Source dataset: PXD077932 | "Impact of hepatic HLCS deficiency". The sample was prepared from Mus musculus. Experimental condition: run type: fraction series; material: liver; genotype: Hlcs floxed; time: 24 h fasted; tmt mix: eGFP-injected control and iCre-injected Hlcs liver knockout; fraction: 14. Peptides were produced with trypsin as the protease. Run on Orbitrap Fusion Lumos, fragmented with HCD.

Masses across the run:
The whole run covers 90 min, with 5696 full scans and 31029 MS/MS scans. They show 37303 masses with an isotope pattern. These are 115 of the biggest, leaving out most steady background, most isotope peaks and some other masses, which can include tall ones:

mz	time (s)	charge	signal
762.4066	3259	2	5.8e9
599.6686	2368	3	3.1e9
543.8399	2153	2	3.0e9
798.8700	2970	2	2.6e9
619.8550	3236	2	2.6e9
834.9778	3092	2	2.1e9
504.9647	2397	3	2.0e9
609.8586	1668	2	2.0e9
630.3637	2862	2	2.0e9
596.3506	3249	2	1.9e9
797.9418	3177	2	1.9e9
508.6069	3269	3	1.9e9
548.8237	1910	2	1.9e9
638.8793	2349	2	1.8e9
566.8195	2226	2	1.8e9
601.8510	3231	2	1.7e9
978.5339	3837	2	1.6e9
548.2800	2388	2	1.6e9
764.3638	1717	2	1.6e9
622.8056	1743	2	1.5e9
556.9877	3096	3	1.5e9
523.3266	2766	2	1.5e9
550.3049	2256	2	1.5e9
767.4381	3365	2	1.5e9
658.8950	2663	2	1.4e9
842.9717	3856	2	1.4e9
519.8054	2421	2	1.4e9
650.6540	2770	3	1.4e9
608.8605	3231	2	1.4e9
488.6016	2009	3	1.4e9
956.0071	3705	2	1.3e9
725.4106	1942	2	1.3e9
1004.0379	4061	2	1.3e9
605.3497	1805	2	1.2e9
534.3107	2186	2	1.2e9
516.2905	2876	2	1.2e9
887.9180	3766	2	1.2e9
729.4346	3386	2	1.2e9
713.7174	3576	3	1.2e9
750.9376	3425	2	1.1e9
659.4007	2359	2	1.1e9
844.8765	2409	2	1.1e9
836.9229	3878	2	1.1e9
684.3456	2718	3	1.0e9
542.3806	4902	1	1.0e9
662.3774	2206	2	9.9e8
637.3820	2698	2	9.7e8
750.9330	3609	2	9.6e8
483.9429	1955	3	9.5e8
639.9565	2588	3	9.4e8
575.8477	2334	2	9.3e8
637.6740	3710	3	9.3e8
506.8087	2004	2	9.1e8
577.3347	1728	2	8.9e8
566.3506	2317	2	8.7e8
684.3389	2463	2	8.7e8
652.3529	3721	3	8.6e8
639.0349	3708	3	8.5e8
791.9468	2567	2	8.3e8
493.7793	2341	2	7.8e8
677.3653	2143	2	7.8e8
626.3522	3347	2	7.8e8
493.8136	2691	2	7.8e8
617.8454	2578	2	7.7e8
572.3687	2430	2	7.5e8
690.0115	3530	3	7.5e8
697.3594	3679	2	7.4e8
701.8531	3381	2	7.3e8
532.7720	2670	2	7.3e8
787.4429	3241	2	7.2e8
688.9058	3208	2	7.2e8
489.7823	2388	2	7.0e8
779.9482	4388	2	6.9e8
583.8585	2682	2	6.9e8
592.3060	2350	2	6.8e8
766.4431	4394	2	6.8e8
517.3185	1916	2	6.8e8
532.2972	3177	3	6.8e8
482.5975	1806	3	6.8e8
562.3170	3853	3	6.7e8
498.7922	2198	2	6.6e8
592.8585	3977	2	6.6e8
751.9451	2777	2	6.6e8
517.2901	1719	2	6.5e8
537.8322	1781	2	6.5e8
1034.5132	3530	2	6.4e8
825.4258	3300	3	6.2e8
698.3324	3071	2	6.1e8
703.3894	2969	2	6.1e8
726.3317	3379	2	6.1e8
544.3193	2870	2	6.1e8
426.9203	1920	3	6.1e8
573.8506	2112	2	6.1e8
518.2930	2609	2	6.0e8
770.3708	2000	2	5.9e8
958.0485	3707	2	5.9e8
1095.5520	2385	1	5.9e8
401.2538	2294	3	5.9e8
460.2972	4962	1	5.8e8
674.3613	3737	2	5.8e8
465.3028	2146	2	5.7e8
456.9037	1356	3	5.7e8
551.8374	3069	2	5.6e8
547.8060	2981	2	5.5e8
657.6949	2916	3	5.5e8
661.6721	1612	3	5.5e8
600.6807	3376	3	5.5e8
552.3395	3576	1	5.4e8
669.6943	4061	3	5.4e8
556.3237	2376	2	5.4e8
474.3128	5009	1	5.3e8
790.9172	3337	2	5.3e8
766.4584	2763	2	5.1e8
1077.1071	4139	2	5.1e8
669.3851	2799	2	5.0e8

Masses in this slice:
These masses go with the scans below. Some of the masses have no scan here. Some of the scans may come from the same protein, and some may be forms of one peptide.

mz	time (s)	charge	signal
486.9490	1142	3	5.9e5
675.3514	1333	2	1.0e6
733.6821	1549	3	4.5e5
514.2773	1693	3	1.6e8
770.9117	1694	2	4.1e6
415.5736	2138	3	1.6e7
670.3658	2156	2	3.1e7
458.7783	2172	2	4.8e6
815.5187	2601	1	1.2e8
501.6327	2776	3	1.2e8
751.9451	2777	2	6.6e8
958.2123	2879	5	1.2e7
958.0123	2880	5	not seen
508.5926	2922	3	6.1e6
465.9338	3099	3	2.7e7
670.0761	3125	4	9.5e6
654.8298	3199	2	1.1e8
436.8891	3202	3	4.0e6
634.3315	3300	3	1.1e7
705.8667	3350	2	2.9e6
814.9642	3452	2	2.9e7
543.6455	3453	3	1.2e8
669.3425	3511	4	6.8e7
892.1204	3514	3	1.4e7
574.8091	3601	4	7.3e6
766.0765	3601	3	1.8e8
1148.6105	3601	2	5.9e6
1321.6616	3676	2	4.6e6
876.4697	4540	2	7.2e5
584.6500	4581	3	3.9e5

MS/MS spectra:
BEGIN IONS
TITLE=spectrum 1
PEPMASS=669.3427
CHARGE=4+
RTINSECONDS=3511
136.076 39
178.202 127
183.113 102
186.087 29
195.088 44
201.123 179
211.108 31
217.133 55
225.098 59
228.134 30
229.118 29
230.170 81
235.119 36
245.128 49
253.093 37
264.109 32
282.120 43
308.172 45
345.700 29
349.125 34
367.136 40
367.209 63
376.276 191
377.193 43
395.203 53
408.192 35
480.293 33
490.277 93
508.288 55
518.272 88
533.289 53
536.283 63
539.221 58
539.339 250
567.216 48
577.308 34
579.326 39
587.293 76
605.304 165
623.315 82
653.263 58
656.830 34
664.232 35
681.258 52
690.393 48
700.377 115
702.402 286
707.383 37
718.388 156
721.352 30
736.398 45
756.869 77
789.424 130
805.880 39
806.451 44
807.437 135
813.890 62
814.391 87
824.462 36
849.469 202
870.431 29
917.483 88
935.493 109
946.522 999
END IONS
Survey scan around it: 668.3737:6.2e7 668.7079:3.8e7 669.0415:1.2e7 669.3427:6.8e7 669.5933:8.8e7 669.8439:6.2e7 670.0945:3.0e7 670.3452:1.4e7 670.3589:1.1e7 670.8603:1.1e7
Sequences that fit:
* EVLGHSIAQLNAENDHPFYYK[TMT6plex] (confidence 0.99)
Peaks accounted for:
y1: 376.276
y2: 539.339
y3: 702.402
y4: 849.469
y5: 946.522
y8++: 656.830
y9++: 721.352
y10++: 756.869
y11++: 813.890
y12++: 870.431
b2: 229.118
b5: 536.283
b6: 623.315
b7: 736.398
b8: 807.437
b9: 935.493
b2-H2O: 211.108
b5-H2O: 518.272
b6-H2O: 605.304
b7-H2O: 718.388
b8-H2O: 789.424
b9-H2O: 917.483
a2: 201.123
a5: 508.288
NA internal: 186.087
GH internal: 195.088
PF-CO internal: 217.133
HS internal: 225.098
LN internal: 228.134
HP internal: 235.119
PF internal: 245.128
DH internal: 253.093
GHS-H2O internal: 264.109
GHS internal: 282.120
LGH internal: 308.172
NDH internal: 367.136
LGHS internal: 395.203
PFY internal: 408.192
immonium Y: 136.076
whole tag: 230.170
y11++ 13C: 814.391

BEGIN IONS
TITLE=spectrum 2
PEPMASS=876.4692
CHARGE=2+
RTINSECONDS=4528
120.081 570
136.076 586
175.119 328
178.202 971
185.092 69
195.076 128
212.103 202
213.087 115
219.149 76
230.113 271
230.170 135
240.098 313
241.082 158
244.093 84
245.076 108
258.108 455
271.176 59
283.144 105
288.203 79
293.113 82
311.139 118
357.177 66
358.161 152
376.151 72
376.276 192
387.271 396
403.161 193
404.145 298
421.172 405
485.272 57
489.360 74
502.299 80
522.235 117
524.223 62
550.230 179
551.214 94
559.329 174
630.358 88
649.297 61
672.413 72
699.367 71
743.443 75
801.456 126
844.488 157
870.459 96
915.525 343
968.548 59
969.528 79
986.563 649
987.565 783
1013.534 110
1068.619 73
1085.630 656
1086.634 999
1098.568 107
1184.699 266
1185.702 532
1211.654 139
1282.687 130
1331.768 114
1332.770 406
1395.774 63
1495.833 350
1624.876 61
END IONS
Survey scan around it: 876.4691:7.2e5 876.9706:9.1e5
Sequences that fit:
* QEYFVVAATLQDVIR (confidence 0.99)
Peaks accounted for:
y1: 175.119
y2: 288.203
y3: 387.271
y4: 502.299
y5: 630.358
y6: 743.443
y7: 844.488
y8: 915.525
y9: 986.563
y10: 1085.630
y11: 1184.699
y12: 1331.768
b2: 258.108
b3: 421.172
y2-NH3: 271.176
y4-NH3: 485.272
y9-H2O: 968.548
y9-NH3: 969.528
b2-H2O: 240.098
b2-NH3: 241.082
b3-H2O: 403.161
b3-NH3: 404.145
b4-H2O: 550.230
b4-NH3: 551.214
b5-H2O: 649.297
a2: 230.113
QD internal: 244.093
YF-CO internal: 283.144
EY internal: 293.113
YF internal: 311.139
LQD internal: 357.177
immonium F: 120.081
immonium Y: 136.076
y9 13C: 987.565

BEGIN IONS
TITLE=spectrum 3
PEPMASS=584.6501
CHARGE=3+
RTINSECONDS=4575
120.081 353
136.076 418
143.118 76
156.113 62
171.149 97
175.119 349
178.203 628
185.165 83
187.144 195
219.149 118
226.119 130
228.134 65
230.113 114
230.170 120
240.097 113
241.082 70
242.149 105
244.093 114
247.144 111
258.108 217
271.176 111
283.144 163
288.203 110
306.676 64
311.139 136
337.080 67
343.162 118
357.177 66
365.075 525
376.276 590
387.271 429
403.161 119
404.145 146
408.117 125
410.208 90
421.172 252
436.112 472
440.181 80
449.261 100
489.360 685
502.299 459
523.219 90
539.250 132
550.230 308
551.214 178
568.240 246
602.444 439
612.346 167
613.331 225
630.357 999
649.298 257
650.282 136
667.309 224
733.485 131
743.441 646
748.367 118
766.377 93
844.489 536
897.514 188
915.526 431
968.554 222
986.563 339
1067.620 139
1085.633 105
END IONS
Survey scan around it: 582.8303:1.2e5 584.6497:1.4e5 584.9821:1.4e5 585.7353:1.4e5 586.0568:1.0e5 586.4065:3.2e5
Same neutral mass as scan 2, at another charge. The peaks in common include scan 2's y3, y4, y5, y6, y7, y8, y9 and y10.
Sequences that fit:
* QEYFVVAATLQDVIR (confidence 0.99)
Peaks accounted for:
y1: 175.119
y2: 288.203
y3: 387.271
y4: 502.299
y5: 630.357
y6: 743.441
y7: 844.489
y8: 915.526
y9: 986.563
y10: 1085.633
b2: 258.108
b3: 421.172
b4: 568.240
b5: 667.309
b6: 766.377
y2-NH3: 271.176
y5-H2O: 612.346
y5-NH3: 613.331
y5-H2O++: 306.676
y8-H2O: 897.514
y8-H2O++: 449.261
y9-H2O: 968.554
y10-H2O: 1067.620
b2-H2O: 240.097
b2-NH3: 241.082
b3-H2O: 403.161
b3-NH3: 404.145
b4-H2O: 550.230
b4-NH3: 551.214
b5-H2O: 649.298
b5-NH3: 650.282
b6-H2O: 748.367
a2: 230.113
FV-CO internal: 219.149
LQ internal: 242.149
QD internal: 244.093
FV internal: 247.144
YF-CO internal: 283.144
YF internal: 311.139
QDV internal: 343.162
LQD internal: 357.177
YFV internal: 410.208
EYF internal: 440.181
EYFV internal: 539.250
immonium F: 120.081
immonium Y: 136.076

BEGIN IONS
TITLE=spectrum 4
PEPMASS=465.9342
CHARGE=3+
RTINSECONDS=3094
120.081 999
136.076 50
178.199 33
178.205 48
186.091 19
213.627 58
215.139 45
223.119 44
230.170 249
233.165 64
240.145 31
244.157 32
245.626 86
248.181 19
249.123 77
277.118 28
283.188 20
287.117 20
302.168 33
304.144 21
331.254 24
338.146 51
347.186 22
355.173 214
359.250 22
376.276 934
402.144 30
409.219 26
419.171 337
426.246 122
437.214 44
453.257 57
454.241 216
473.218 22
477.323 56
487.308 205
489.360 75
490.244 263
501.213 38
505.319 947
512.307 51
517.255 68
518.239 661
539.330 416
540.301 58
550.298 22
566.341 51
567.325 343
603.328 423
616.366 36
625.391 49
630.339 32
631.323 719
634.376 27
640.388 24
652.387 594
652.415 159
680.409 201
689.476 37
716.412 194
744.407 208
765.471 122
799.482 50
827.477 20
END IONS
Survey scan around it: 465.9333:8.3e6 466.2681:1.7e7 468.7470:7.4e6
Sequences that fit:
* M[Oxidation]RDVILFEK[TMT6plex] (confidence 0.99)
Peaks accounted for:
y1: 376.276
y2: 505.319
y3: 652.387
y4: 765.471
b2: 304.144
b3: 419.171
b4: 518.239
b5: 631.323
b6: 744.407
y1-NH3: 359.250
y2-H2O: 487.308
y2-H2O++: 244.157
y3-H2O: 634.376
y8-NH3++: 616.366
b2-CH4SO: 240.145
b2-NH3: 287.117
b3-CH4SO: 355.173
b3-NH3: 402.144
b4-CH4SO: 454.241
b4-NH3: 501.213
b5-CH4SO: 567.325
b6-CH4SO: 680.409
b7-CH4SO: 827.477
a4: 490.244
a5: 603.328
a6: 716.412
FE-CO internal: 249.123
FE internal: 277.118
immonium F: 120.081
whole tag: 230.170

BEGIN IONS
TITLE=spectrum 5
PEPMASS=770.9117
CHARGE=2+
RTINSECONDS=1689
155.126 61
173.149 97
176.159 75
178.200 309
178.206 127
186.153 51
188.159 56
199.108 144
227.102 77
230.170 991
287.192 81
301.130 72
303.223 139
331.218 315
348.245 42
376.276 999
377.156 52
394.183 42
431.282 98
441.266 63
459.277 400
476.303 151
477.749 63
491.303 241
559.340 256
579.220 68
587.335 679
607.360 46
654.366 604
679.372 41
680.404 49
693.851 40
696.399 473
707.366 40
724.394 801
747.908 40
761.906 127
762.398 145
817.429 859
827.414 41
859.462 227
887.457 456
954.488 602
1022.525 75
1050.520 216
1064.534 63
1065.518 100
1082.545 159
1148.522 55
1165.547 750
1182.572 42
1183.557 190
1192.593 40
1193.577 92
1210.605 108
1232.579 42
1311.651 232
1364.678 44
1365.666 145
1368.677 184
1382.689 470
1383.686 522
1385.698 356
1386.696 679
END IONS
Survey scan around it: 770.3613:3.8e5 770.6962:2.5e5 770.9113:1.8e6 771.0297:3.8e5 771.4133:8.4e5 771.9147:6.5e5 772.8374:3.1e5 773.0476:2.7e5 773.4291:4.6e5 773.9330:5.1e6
Sequences that fit:
* [TMT6plex]-TQQHYYDK[TMT6plex] (confidence 0.99)
Peaks accounted for:
y1: 376.276
y2: 491.303
y3: 654.366
y4: 817.429
y5: 954.488
y5++: 477.749
y6: 1082.545
y7: 1210.605
b1: 331.218
b2: 459.277
b3: 587.335
b4: 724.394
b5: 887.457
b6: 1050.520
b7: 1165.547
y6-H2O: 1064.534
y6-NH3: 1065.518
y7-H2O: 1192.593
y7-NH3: 1193.577
b2-H2O: 441.266
b4-NH3: 707.366
b7-NH3: 1148.522
a1: 303.223
a2: 431.282
a3: 559.340
a4: 696.399
a5: 859.462
a6: 1022.525
precursor-H2O++: 761.906
precursor-NH3++: 762.398
HY internal: 301.130
QQH internal: 394.183
HYYD internal: 579.220
whole tag: 230.170

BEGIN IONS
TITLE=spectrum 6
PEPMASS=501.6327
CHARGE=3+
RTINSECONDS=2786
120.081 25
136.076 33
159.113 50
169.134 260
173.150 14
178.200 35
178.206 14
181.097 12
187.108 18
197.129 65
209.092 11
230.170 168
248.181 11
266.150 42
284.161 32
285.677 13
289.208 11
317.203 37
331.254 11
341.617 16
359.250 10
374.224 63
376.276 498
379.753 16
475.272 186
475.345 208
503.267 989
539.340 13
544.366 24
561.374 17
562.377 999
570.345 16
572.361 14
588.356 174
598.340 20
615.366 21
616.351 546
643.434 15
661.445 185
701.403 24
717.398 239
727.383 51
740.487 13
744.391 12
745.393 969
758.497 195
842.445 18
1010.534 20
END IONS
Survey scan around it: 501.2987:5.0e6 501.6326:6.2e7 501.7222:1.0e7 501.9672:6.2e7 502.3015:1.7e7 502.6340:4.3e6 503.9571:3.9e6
Sequences that fit:
* [TMT6plex]-SGEIEPVSVK[TMT6plex] (confidence 0.99)
Peaks accounted for:
y1: 376.276
y2: 475.345
y3: 562.377
y4: 661.445
y5: 758.497
y5++: 379.753
b1: 317.203
b2: 374.224
b3: 503.267
b4: 616.351
b5: 745.393
b6: 842.445
y1-NH3: 359.250
y3-H2O: 544.366
y4-H2O: 643.434
y5-H2O: 740.487
b4-H2O: 598.340
b5-H2O: 727.383
b8-H2O: 1010.534
a1: 289.208
a3: 475.272
a4: 588.356
a5: 717.398
VS-CO internal: 159.113
PV-CO internal: 169.134
VS internal: 187.108
PV internal: 197.129
PVS-H2O internal: 266.150
PVS internal: 284.161
whole tag: 230.170

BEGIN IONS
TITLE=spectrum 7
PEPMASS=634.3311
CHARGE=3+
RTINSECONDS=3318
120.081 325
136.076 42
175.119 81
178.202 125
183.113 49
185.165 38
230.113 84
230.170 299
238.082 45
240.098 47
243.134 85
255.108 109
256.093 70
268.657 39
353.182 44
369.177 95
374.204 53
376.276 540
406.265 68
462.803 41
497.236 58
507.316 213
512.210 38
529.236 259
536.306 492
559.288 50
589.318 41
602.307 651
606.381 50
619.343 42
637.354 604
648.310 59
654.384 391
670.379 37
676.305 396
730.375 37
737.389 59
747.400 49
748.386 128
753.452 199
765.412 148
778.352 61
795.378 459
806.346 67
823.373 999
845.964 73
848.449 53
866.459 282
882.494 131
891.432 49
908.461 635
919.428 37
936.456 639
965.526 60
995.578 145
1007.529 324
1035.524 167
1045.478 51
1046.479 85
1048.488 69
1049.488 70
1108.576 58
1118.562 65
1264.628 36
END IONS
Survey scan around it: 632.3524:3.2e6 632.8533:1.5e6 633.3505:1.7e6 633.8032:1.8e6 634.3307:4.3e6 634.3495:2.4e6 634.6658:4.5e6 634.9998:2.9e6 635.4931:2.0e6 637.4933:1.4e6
Sequences that fit:
* RENEFFIVTQTC[Carbamidomethyl]K[TMT6plex] (confidence 0.99)
Peaks accounted for:
y1: 376.276
y2: 536.306
y2++: 268.657
y3: 637.354
y4: 765.412
y5: 866.459
y6: 965.526
b4: 529.236
b5: 676.305
b6: 823.373
b7: 936.456
b8: 1035.524
b10: 1264.628
y3-H2O: 619.343
y4-H2O: 747.400
y4-NH3: 748.386
y4-H2O++: 374.204
y5-H2O: 848.449
b4-NH3: 512.210
b6-NH3: 806.346
b7-NH3: 919.428
b9-H2O: 1118.562
a5: 648.310
a6: 795.378
a7: 908.461
a8: 1007.529
TQ internal: 230.113
immonium F: 120.081
whole tag: 230.170

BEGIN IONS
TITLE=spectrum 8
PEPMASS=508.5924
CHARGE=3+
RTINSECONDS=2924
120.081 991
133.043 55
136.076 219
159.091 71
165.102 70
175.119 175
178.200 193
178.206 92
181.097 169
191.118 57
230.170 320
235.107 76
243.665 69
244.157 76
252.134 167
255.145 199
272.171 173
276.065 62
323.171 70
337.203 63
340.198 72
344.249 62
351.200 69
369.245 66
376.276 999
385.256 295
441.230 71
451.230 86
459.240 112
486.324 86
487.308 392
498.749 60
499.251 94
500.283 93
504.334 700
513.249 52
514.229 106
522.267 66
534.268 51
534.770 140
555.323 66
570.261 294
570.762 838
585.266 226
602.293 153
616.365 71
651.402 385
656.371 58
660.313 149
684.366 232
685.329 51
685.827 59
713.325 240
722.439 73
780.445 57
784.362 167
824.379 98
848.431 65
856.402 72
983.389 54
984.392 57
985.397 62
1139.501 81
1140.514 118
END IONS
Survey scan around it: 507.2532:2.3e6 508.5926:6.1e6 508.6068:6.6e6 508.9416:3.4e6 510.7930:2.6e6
Sequences that fit:
* [TMT6plex]-RWEYC[Carbamidomethyl]DIPR (confidence 0.99)
Peaks accounted for:
y1: 175.119
y2: 272.171
y3: 385.256
y4: 500.283
y5: 660.313
b3++: 351.200
b6++: 570.261
y2-NH3: 255.145
b2-NH3: 555.323
b3-NH3: 684.366
immonium C(cam): 133.043
immonium Y: 136.076
immonium W: 159.091
whole tag: 230.170

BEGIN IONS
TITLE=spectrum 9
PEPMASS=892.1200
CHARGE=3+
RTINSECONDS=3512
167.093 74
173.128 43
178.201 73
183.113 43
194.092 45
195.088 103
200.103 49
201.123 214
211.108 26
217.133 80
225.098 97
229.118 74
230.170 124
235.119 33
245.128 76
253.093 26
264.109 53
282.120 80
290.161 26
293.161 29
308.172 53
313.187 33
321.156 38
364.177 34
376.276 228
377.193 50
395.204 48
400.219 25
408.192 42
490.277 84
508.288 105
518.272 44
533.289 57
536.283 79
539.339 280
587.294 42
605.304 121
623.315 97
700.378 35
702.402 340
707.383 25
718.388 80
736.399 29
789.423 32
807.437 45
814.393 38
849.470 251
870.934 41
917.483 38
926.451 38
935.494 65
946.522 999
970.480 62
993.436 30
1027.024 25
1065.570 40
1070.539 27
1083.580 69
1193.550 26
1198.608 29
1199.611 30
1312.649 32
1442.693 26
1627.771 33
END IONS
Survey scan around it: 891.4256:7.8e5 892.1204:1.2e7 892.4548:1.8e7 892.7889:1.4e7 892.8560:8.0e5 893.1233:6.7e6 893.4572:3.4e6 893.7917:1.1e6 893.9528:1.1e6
The same neutral mass as scan 1, in a different charge state and at about the same time. Shared peaks include scan 1's b7, b8, b9, y1, y2, y3, y4 and y5.
Sequences that fit:
* EVLGHSIAQLNAENDHPFYYK[TMT6plex] (confidence 0.99)
Peaks accounted for:
y1: 376.276
y2: 539.339
y3: 702.402
y4: 849.470
y5: 946.522
y6: 1083.580
y7: 1198.608
y8: 1312.649
b2: 229.118
b5: 536.283
b6: 623.315
b7: 736.399
b8: 807.437
b9: 935.494
b2-H2O: 211.108
b5-H2O: 518.272
b6-H2O: 605.304
b7-H2O: 718.388
b8-H2O: 789.423
b9-H2O: 917.483
a2: 201.123
a5: 508.288
GH-CO internal: 167.093
GH internal: 195.088
AQ internal: 200.103
PF-CO internal: 217.133
HS internal: 225.098
HP internal: 235.119
PF internal: 245.128
DH internal: 253.093
GHS-H2O internal: 264.109
GHS internal: 282.120
LGH internal: 308.172
IAQ internal: 313.187
LGHS internal: 395.204
SIAQ internal: 400.219
PFY internal: 408.192
whole tag: 230.170
y7 13C: 1199.611

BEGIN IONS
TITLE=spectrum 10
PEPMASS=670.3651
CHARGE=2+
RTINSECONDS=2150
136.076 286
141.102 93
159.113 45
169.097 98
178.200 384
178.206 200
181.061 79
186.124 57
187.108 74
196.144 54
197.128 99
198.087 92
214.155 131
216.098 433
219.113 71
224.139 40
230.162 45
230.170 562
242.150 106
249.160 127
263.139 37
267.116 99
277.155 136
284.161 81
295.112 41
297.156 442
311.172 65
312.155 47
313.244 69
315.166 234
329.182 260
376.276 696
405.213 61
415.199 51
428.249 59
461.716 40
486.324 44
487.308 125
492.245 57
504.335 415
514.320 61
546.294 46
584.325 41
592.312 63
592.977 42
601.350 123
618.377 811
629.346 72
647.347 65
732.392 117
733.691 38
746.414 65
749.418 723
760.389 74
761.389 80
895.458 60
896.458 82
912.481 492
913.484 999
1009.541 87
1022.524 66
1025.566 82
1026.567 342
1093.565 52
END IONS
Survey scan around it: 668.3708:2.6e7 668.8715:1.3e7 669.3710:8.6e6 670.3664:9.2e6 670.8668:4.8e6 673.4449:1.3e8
Sequences that fit:
* VSQLYMNQK[TMT6plex] (confidence 0.99)
Peaks accounted for:
y1: 376.276
y2: 504.335
y3: 618.377
y4: 749.418
y5: 912.481
y6: 1025.566
b2: 187.108
b3: 315.166
b4: 428.249
y2-H2O: 486.324
y2-NH3: 487.308
y3-NH3: 601.350
y4-NH3: 732.392
y5-NH3: 895.458
b2-H2O: 169.097
b3-H2O: 297.156
a2: 159.113
SQ-H2O internal: 198.087
QL-CO internal: 214.155
SQ internal: 216.098
QL internal: 242.150
LY-CO internal: 249.160
YM-CO internal: 267.116
LY internal: 277.155
YM internal: 295.112
SQL-H2O internal: 311.172
SQL internal: 329.182
QLY internal: 405.213
SQLY internal: 492.245
immonium Y: 136.076
whole tag: 230.170

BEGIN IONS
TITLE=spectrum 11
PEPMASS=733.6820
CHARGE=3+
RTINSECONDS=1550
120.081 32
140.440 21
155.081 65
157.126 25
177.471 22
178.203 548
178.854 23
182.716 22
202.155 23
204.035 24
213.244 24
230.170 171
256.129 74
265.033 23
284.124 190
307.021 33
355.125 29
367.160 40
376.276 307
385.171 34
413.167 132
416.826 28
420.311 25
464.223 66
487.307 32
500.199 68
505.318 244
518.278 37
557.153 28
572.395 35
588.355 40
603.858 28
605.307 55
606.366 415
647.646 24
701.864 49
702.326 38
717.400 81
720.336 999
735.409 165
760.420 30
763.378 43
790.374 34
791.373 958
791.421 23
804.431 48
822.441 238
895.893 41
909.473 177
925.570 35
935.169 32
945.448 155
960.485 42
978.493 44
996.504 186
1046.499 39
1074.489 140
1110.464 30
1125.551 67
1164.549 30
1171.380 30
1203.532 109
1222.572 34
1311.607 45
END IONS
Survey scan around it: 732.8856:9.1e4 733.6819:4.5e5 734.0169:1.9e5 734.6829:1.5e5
Sequences that fit:
* [TMT6plex]-SNSSDAPGEESSSETEK[TMT6plex] (confidence 0.99)
Peaks accounted for:
y1: 376.276
y2: 505.318
y3: 606.366
y4: 735.409
y5: 822.441
y6: 909.473
y7: 996.504
y8: 1125.551
y10: 1311.607
b3: 518.278
b4: 605.307
b5: 720.336
b6: 791.373
b8: 945.448
b9: 1074.489
b10: 1203.532
y2-H2O: 487.307
y3-H2O: 588.355
y4-H2O: 717.400
y5-H2O: 804.431
y7-H2O: 978.493
b5-H2O: 702.326
a6: 763.378
a9: 1046.499
PG internal: 155.081
DAP internal: 284.124
PGEE internal: 413.167
PGEES internal: 500.199
whole tag: 230.170

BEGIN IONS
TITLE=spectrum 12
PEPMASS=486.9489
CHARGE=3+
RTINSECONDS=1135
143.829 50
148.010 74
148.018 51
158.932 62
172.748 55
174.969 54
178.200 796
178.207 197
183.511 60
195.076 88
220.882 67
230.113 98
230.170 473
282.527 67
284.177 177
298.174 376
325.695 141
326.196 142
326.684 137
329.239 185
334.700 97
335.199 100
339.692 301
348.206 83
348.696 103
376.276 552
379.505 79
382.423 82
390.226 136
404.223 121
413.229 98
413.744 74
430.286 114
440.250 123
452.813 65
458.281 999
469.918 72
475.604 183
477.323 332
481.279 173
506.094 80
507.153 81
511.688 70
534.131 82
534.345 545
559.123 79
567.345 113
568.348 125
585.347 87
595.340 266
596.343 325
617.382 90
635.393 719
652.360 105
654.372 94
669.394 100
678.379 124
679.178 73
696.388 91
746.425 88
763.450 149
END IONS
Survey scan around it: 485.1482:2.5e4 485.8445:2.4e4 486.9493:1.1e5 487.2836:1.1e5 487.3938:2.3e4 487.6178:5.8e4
Sequences that fit:
* [TMT6plex]-VEHTQTGTK[TMT6plex] (confidence 0.99)
Peaks accounted for:
y1: 376.276
y2: 477.323
y3: 534.345
y4: 635.393
y5: 763.450
b1: 329.239
b2: 458.281
b3: 595.340
b3++: 298.174
b4: 696.388
b4++: 348.696
y4-H2O: 617.382
y5-NH3: 746.425
b4-H2O: 678.379
b4-H2O++: 339.692
a2: 430.286
a3: 567.345
TQ internal: 230.113
whole tag: 230.170

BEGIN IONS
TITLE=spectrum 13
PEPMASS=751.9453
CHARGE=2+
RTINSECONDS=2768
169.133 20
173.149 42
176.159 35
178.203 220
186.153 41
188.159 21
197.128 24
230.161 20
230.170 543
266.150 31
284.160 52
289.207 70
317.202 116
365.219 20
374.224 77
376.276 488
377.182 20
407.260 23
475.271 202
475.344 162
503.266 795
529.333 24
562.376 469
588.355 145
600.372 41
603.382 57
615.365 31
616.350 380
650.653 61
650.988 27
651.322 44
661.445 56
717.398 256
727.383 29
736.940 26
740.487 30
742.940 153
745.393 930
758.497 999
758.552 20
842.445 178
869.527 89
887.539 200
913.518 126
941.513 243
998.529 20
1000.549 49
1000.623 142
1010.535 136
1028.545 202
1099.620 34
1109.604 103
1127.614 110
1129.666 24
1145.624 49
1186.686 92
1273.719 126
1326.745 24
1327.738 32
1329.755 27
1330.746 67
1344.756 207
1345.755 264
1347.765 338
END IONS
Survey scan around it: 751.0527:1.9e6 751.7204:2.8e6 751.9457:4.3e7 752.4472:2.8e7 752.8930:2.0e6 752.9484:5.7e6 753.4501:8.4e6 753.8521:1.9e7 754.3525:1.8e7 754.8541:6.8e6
The same neutral mass as scan 6, at another charge and at about the same time. Recurring here: scan 6's b4, b5, b6, y1, y2, y3, y4 and y5.
Sequences that fit:
* [TMT6plex]-SGEIEPVSVK[TMT6plex] (confidence 0.99)
Peaks accounted for:
y1: 376.276
y2: 475.344
y3: 562.376
y4: 661.445
y5: 758.497
y6: 887.539
y7: 1000.623
y8: 1129.666
y9: 1186.686
b1: 317.202
b2: 374.224
b3: 503.266
b4: 616.350
b5: 745.393
b6: 842.445
b7: 941.513
b8: 1028.545
b9: 1127.614
y5-H2O: 740.487
y6-H2O: 869.527
b5-H2O: 727.383
b8-H2O: 1010.535
b9-H2O: 1109.604
a1: 289.207
a3: 475.271
a4: 588.355
a5: 717.398
a7: 913.518
a8: 1000.549
a9: 1099.620
precursor-H2O++: 742.940
PV-CO internal: 169.133
PV internal: 197.128
PVS-H2O internal: 266.150
PVS internal: 284.160
whole tag: 230.170

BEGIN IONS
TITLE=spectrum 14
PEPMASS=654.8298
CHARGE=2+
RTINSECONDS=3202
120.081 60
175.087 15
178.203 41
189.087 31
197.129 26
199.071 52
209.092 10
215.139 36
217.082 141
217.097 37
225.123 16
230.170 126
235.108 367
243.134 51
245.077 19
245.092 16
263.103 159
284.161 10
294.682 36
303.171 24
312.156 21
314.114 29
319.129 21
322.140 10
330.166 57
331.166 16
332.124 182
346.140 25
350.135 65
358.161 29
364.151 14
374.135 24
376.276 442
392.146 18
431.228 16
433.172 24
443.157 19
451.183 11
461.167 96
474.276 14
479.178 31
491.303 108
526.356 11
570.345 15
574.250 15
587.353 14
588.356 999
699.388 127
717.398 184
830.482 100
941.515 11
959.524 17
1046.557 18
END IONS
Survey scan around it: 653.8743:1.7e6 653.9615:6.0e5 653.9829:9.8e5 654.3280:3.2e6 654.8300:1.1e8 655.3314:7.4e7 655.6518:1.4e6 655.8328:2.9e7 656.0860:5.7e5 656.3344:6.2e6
Sequences that fit:
* DFSELEPDK[TMT6plex] (confidence 0.99)
Peaks accounted for:
y1: 376.276
y2: 491.303
y3: 588.356
y4: 717.398
y5: 830.482
y6: 959.524
y7: 1046.557
b2: 263.103
b3: 350.135
b4: 479.178
y2-NH3: 474.276
y3-H2O: 570.345
y4-H2O: 699.388
y6-H2O: 941.515
b2-H2O: 245.092
b3-H2O: 332.124
b4-H2O: 461.167
b5-H2O: 574.250
a2: 235.108
a3: 322.140
a4: 451.183
SE-CO internal: 189.087
SE-H2O internal: 199.071
EL-CO internal: 215.139
SE internal: 217.082
EL-H2O internal: 225.123
EL internal: 243.134
SEL-H2O internal: 312.156
SEL internal: 330.166
FSE-H2O internal: 346.140
FSE internal: 364.151
immonium F: 120.081
whole tag: 230.170

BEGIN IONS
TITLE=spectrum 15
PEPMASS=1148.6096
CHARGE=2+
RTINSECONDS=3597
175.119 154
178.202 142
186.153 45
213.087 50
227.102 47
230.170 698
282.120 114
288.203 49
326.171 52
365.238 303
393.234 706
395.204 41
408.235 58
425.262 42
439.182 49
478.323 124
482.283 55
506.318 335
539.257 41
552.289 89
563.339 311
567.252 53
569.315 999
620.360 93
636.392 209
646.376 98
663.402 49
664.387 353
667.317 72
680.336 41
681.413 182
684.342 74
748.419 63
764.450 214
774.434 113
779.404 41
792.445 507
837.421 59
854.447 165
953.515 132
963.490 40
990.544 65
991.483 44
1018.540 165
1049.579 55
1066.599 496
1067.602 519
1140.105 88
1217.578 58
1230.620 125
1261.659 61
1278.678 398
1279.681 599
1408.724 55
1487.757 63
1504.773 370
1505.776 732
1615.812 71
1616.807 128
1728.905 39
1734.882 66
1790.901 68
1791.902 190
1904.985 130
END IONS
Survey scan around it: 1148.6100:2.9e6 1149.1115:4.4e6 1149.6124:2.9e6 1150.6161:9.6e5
Sequences that fit:
* [TMT6plex]-YLGTQPEPDIVGLDSGHIR (confidence 0.99)
Peaks accounted for:
y1: 175.119
y2: 288.203
y3: 425.262
y4: 482.283
y5: 569.315
y6: 684.342
y8: 854.447
y9: 953.515
y10: 1066.599
y12: 1278.678
y14: 1504.773
y17: 1790.901
b1: 393.234
b2: 506.318
b3: 563.339
b4: 664.387
b5: 792.445
b7: 1018.540
b9: 1230.620
y3-NH3: 408.235
y5-NH3: 552.289
y6-NH3: 667.317
y8-NH3: 837.421
y10-NH3: 1049.579
y12-NH3: 1261.659
y14-NH3: 1487.757
y15-NH3: 1615.812
b4-H2O: 646.376
b5-H2O: 774.434
a1: 365.238
a2: 478.323
a4: 636.392
a5: 764.450
a7: 990.544
precursor-NH3++: 1140.105
PD internal: 213.087
PE internal: 227.102
SGH internal: 282.120
PDI internal: 326.171
SGHI internal: 395.204
PEPD internal: 439.182
whole tag: 230.170
y10 13C: 1067.602
y12 13C: 1279.681
y15-NH3 13C: 1616.807

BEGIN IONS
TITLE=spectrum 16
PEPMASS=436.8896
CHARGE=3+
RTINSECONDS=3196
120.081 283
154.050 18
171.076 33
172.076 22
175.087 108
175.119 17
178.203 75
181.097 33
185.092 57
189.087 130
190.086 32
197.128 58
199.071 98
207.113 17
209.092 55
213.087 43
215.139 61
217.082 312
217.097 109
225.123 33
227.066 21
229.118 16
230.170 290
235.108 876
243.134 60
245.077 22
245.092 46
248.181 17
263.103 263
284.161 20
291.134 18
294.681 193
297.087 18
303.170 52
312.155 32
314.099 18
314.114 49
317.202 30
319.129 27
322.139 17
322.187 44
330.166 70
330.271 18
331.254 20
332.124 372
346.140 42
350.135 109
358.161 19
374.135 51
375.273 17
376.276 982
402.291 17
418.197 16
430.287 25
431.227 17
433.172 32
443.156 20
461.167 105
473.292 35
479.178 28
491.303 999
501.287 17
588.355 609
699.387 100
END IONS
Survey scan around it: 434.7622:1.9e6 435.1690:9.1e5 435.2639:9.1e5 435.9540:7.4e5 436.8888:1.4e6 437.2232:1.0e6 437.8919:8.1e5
Same neutral mass as scan 14, in a different charge state and at about the same time. The peaks in common include scan 14's b2, b3, b4, y1, y2 and y3.
Sequences that fit:
* DFSELEPDK[TMT6plex] (confidence 0.99)
Peaks accounted for:
y1: 376.276
y2: 491.303
y3: 588.355
y3++: 294.681
b2: 263.103
b3: 350.135
b4: 479.178
y2-H2O: 473.292
y4-H2O: 699.387
b2-H2O: 245.092
b3-H2O: 332.124
b4-H2O: 461.167
a2: 235.108
a3: 322.139
PD-CO internal: 185.092
SE-CO internal: 189.087
SE-H2O internal: 199.071
PD internal: 213.087
EL-CO internal: 215.139
SE internal: 217.082
EL-H2O internal: 225.123
EL internal: 243.134
SEL-H2O internal: 312.155
SEL internal: 330.166
immonium F: 120.081
whole tag: 230.170

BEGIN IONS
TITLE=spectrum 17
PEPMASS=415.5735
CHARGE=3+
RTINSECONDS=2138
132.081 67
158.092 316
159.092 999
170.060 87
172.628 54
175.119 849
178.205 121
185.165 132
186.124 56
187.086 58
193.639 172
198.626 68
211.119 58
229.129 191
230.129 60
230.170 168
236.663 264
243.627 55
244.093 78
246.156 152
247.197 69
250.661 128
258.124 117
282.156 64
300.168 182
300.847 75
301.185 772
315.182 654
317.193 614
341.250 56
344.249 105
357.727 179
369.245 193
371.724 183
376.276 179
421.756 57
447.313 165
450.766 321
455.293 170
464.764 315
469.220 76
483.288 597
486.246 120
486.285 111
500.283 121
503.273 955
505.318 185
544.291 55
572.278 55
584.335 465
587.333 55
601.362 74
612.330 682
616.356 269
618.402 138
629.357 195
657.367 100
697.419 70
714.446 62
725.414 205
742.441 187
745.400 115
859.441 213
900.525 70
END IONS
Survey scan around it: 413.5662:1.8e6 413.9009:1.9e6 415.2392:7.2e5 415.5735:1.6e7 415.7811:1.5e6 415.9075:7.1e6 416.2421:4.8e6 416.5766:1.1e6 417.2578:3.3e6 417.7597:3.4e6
Sequences that fit:
* [TMT6plex]-RNELWAAR (confidence 0.99)
Peaks accounted for:
y1: 175.119
y2: 246.156
y3: 317.193
y4: 503.273
y5: 616.356
y6: 745.400
y7: 859.441
b1++: 193.639
b2++: 250.661
b3: 629.357
b3++: 315.182
b4: 742.441
b4++: 371.724
b5++: 464.764
b6++: 500.283
y1-NH3: 158.092
y2-NH3: 229.129
y3-NH3: 300.168
y4-NH3: 486.246
y4-NH3++: 243.627
b2-NH3: 483.288
b3-NH3: 612.330
b4-NH3: 725.414
a3: 601.362
a4: 714.446
WA-CO internal: 230.129
NE internal: 244.093
WA internal: 258.124
immonium W: 159.092
whole tag: 230.170

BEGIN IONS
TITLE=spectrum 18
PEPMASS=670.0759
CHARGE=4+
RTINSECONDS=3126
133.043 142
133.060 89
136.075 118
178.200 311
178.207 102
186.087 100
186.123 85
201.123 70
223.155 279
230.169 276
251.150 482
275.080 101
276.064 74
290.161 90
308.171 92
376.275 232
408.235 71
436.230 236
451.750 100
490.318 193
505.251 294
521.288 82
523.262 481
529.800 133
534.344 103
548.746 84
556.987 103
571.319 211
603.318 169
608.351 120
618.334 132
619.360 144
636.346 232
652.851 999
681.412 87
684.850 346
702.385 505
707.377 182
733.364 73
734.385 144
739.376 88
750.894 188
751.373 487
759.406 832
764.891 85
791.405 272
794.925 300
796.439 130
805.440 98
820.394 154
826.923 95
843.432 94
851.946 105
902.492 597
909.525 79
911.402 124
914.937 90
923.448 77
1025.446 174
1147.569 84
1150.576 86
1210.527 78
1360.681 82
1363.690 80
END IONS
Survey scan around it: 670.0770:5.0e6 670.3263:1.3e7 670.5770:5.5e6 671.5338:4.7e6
Sequences that fit:
* HLGQSLDC[Carbamidomethyl]NANVYM[Oxidation]RPWENK[TMT6plex] (confidence 0.99)
Peaks accounted for:
y1: 376.275
y2: 490.318
y3: 619.360
y4: 805.440
y5: 902.492
y5++: 451.750
y6++: 529.800
y7++: 603.318
y8++: 684.850
y9++: 734.385
y10++: 791.405
y11++: 826.923
b2: 251.150
b3: 308.171
b4: 436.230
b5: 523.262
b6: 636.346
b7: 751.373
b8: 911.402
b9: 1025.446
b10++: 548.746
b11: 1210.527
y6-NH3++: 521.288
y7-CH4SO++: 571.319
y8-CH4SO++: 652.851
y9-CH4SO++: 702.385
y10-CH4SO++: 759.406
y11-CH4SO++: 794.925
b3-H2O: 290.161
b5-H2O: 505.251
b6-H2O: 618.334
b7-H2O: 733.364
a2: 223.155
a4: 408.235
a6: 608.351
GQ internal: 186.087
SL internal: 201.123
C[Carbamidomethyl]N internal: 275.080
DC[Carbamidomethyl] internal: 276.064
immonium C(cam): 133.043
immonium Y: 136.075
whole tag: 230.169

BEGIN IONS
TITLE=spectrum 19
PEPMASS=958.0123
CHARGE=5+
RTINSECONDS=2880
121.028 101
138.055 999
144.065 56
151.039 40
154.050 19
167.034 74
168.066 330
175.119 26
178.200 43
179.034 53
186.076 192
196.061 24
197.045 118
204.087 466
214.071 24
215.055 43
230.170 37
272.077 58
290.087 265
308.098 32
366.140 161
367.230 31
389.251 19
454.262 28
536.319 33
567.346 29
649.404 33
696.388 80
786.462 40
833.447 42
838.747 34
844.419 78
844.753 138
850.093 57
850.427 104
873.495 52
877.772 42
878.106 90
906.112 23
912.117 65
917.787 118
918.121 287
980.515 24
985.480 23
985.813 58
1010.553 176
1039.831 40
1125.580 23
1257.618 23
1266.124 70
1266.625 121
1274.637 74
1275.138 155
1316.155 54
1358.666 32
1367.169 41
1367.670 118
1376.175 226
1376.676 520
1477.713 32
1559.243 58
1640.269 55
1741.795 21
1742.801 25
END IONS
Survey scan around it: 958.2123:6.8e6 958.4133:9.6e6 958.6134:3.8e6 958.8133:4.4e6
Sequences that fit:
* [TMT6plex]-HSIEHFNN[Glycan:HexNAc4Hex5NeuGc2]NTDHSHLFTLR at M+1 (confidence 0.90)
Peaks accounted for:
y1: 175.119
y3: 389.251
y4: 536.319
y5: 649.404
y6: 786.462
y7: 873.495
y8: 1010.553
y9: 1125.580
b1: 367.230
b2: 454.262
b3: 567.346
b4: 696.388
b5: 833.447
b6: 980.515
oxonium HexNAc fragment: 138.055
oxonium HexNAc fragment: 144.065
oxonium HexNAc-2H2O: 168.066
oxonium HexNAc-H2O: 186.076
oxonium HexNAc: 204.087
oxonium NeuGc-H2O: 290.087
oxonium NeuGc: 308.098
oxonium HexHexNAc: 366.140
Y0+++: 850.093
Y1+++: 917.787
Y2+++: 985.480
Y0++: 1274.637
Y1++: 1376.175
Y2++: 1477.713
whole tag: 230.170
Y0+++ 13C: 850.427
Y1+++ 13C: 918.121
Y2+++ 13C: 985.813
Y0++ 13C: 1275.138
Y1++ 13C: 1376.676

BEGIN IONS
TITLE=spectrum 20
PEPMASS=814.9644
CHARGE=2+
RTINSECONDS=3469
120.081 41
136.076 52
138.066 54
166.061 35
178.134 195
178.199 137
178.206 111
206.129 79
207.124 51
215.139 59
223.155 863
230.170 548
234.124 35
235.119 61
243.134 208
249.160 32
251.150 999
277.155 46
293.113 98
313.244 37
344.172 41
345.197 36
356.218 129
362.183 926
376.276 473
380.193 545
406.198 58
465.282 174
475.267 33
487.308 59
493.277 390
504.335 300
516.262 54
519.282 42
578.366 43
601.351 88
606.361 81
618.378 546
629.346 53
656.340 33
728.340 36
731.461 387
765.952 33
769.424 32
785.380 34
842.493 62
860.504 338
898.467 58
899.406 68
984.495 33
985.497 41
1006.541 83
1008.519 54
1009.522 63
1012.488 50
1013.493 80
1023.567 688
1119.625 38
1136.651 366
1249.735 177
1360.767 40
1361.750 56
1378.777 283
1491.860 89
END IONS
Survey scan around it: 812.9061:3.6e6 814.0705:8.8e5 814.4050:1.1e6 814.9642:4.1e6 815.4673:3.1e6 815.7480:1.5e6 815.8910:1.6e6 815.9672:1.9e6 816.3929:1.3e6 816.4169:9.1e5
Sequences that fit:
* HLEIIYEINQK[TMT6plex] (confidence 0.99)
Peaks accounted for:
y1: 376.276
y2: 504.335
y3: 618.378
y4: 731.461
y5: 860.504
y6: 1023.567
y7: 1136.651
y8: 1249.735
y9: 1378.777
y10: 1491.860
b2: 251.150
b3: 380.193
b4: 493.277
b5: 606.361
b6: 769.424
b7: 898.467
y2-NH3: 487.308
y3-NH3: 601.351
y5-H2O: 842.493
y6-NH3: 1006.541
y7-NH3: 1119.625
y9-H2O: 1360.767
y9-NH3: 1361.750
b3-H2O: 362.183
b4-H2O: 475.267
a2: 223.155
a4: 465.282
a5: 578.366
LE-CO internal: 215.139
LE internal: 243.134
IY-CO internal: 249.160
IY internal: 277.155
YE internal: 293.113
LEI internal: 356.218
IYE internal: 406.198
EIIY internal: 519.282
immonium Y: 136.076
whole tag: 230.170

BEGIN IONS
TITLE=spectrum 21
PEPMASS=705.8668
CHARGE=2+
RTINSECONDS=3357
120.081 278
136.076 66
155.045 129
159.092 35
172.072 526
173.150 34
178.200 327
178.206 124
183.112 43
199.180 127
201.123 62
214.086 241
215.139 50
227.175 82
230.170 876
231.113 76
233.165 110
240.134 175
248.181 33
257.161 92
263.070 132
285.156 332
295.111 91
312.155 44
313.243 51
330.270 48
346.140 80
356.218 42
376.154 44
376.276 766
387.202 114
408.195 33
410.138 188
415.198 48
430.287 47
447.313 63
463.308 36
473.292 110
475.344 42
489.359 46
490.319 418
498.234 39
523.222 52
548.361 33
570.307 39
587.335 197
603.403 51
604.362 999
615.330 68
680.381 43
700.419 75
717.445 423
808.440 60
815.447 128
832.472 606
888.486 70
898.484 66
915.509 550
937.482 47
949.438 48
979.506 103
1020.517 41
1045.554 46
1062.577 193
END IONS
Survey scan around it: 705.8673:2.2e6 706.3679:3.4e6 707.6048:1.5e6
Sequences that fit:
* GNLFM[Oxidation]DINNK[TMT6plex] (confidence 0.99)
Peaks accounted for:
y1: 376.276
y2: 490.319
y3: 604.362
y4: 717.445
y5: 832.472
y6: 979.506
b2: 172.072
b3: 285.156
y2-NH3: 473.292
y3-NH3: 587.335
y4-NH3: 700.419
y5-NH3: 815.447
y6-CH4SO: 915.509
y7-CH4SO: 1062.577
b2-NH3: 155.045
b4-NH3: 415.198
a3: 257.161
M[Oxidation]D internal: 263.070
FM[Oxidation] internal: 295.111
M[Oxidation]DI internal: 376.154
LFM[Oxidation] internal: 408.195
FM[Oxidation]D internal: 410.138
LFM[Oxidation]D internal: 523.222
immonium F: 120.081
whole tag: 230.170

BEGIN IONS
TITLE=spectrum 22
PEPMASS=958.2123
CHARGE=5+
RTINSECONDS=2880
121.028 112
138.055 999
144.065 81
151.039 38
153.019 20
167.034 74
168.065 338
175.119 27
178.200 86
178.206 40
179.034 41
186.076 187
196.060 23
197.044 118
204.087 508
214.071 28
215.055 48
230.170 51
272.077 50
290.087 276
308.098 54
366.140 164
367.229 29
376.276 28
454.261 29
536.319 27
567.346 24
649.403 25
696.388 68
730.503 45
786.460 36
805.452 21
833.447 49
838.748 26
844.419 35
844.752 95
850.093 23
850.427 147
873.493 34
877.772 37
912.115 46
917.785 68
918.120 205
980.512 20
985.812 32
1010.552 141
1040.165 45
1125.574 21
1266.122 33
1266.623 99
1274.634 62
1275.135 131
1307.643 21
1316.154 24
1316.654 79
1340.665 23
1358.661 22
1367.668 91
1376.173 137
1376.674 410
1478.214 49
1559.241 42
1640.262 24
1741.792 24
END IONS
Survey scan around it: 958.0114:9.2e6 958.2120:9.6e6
Sequences that fit:
* [TMT6plex]-HSIEHFNN[Glycan:HexNAc4Hex5NeuGc2]NTDHSHLFTLR at M+2 (confidence 0.90)
Peaks accounted for:
y1: 175.119
y4: 536.319
y5: 649.403
y6: 786.460
y7: 873.493
y8: 1010.552
y9: 1125.574
y11: 1340.665
b1: 367.229
b2: 454.261
b3: 567.346
b4: 696.388
b5: 833.447
b6: 980.512
a5: 805.452
oxonium HexNAc fragment: 138.055
oxonium HexNAc fragment: 144.065
oxonium HexNAc-2H2O: 168.065
oxonium HexNAc-H2O: 186.076
oxonium HexNAc: 204.087
oxonium NeuGc-H2O: 290.087
oxonium NeuGc: 308.098
oxonium HexHexNAc: 366.140
Y0+++: 850.093
Y1+++: 917.785
Y0++: 1274.634
Y1++: 1376.173
whole tag: 230.170
Y0+++ 13C: 850.427
Y1+++ 13C: 918.120
Y0++ 13C: 1275.135
Y1++ 13C: 1376.674

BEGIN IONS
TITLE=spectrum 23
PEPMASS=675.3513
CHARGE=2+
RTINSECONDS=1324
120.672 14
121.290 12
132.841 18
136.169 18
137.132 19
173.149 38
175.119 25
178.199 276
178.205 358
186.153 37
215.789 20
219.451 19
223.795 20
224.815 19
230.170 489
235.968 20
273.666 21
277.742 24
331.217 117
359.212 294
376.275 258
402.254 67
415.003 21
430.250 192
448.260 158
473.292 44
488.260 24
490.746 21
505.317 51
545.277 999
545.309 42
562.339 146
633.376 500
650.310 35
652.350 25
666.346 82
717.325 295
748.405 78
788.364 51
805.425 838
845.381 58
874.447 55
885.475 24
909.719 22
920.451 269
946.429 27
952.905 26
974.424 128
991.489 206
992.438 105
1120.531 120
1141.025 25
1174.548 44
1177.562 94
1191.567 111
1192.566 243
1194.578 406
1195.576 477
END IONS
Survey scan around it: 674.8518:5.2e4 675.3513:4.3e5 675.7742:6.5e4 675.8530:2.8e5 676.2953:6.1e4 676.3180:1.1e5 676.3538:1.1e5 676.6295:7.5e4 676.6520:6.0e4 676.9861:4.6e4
Sequences that fit:
* [TMT6plex]-EAN[Deamidated]GDAGEK[TMT6plex] (confidence 0.99)
Peaks accounted for:
y1: 376.275
y2: 505.317
y3: 562.339
y4: 633.376
y5: 748.405
y6: 805.425
y7: 920.451
y8: 991.489
b1: 359.212
b2: 430.250
b3: 545.277
b5: 717.325
b6: 788.364
b7: 845.381
b8: 974.424
y3-NH3: 545.309
a1: 331.217
a2: 402.254
a8: 946.429
precursor-H2O++: 666.346
whole tag: 230.170

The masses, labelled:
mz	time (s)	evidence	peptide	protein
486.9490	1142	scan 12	[TMT6plex]-VEHTQTGTK[TMT6plex]	Pygl
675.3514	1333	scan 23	[TMT6plex]-EAN[Deamidated]GDAGEK[TMT6plex]	Ddx21
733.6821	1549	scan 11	[TMT6plex]-SNSSDAPGEESSSETEK[TMT6plex]	Ddx21
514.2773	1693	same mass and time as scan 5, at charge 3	[TMT6plex]-TQQHYYDK[TMT6plex]	Pygl
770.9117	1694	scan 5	[TMT6plex]-TQQHYYDK[TMT6plex]	Pygl
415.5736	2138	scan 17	[TMT6plex]-RNELWAAR	Ldhd
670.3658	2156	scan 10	VSQLYMNQK[TMT6plex]	Pygl
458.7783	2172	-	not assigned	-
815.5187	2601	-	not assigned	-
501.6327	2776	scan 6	[TMT6plex]-SGEIEPVSVK[TMT6plex]	Hspe1
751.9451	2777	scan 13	[TMT6plex]-SGEIEPVSVK[TMT6plex]	Hspe1
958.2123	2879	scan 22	[TMT6plex]-HSIEHFNN[Glycan:HexNAc4Hex5NeuGc2]NTDHSHLFTLR at M+2	Kng1
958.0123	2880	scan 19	[TMT6plex]-HSIEHFNN[Glycan:HexNAc4Hex5NeuGc2]NTDHSHLFTLR at M+1	Kng1
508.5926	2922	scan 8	[TMT6plex]-RWEYC[Carbamidomethyl]DIPR	Plg
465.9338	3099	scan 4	M[Oxidation]RDVILFEK[TMT6plex]	Plg
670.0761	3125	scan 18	HLGQSLDC[Carbamidomethyl]NANVYM[Oxidation]RPWENK[TMT6plex]	Kng1
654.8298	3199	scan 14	DFSELEPDK[TMT6plex]	Pygl
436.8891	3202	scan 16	DFSELEPDK[TMT6plex]	Pygl
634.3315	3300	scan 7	RENEFFIVTQTC[Carbamidomethyl]K[TMT6plex]	Kng1
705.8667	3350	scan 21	GNLFM[Oxidation]DINNK[TMT6plex]	Kng1
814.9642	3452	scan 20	HLEIIYEINQK[TMT6plex]	Pygl
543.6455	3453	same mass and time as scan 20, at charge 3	HLEIIYEINQK[TMT6plex]	Pygl
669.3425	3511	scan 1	EVLGHSIAQLNAENDHPFYYK[TMT6plex]	Kng1
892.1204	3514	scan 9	EVLGHSIAQLNAENDHPFYYK[TMT6plex]	Kng1
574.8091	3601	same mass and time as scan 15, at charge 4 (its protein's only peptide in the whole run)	[TMT6plex]-YLGTQPEPDIVGLDSGHIR	Tst (rests on one peptide)
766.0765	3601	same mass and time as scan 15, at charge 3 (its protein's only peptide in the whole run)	[TMT6plex]-YLGTQPEPDIVGLDSGHIR	Tst (rests on one peptide)
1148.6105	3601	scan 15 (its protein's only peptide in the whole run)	[TMT6plex]-YLGTQPEPDIVGLDSGHIR	Tst (rests on one peptide)
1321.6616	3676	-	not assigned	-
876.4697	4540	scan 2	QEYFVVAATLQDVIR	Pygl
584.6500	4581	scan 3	QEYFVVAATLQDVIR	Pygl

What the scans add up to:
- Scans 1, 7, 9, 18, 19, 21 and 22: 5 peptides of Kininogen-1 (Kng1, O08677). These scans cover residues 114-126, 161-179, 230-239, 279-299 and 343-362 of its 661 residues.
- Scans 2, 3, 5, 10, 12, 14, 16 and 20: 6 peptides of Glycogen phosphorylase, liver form (Pygl, Q9ET01). These scans cover residues 71-78, 207-215, 296-310, 400-410, 471-479 and 788-796 of its 850 residues.
- Scans 4 and 8: 2 peptides of Plasminogen (Plg, P20918). These scans cover residues 88-96 and 253-261 of its 812 residues.
- Scans 11 and 23: 2 peptides of Nucleolar RNA helicase 2 (Ddx21, Q9JIK5). These scans cover residues 135-143 and 233-249 of its 851 residues.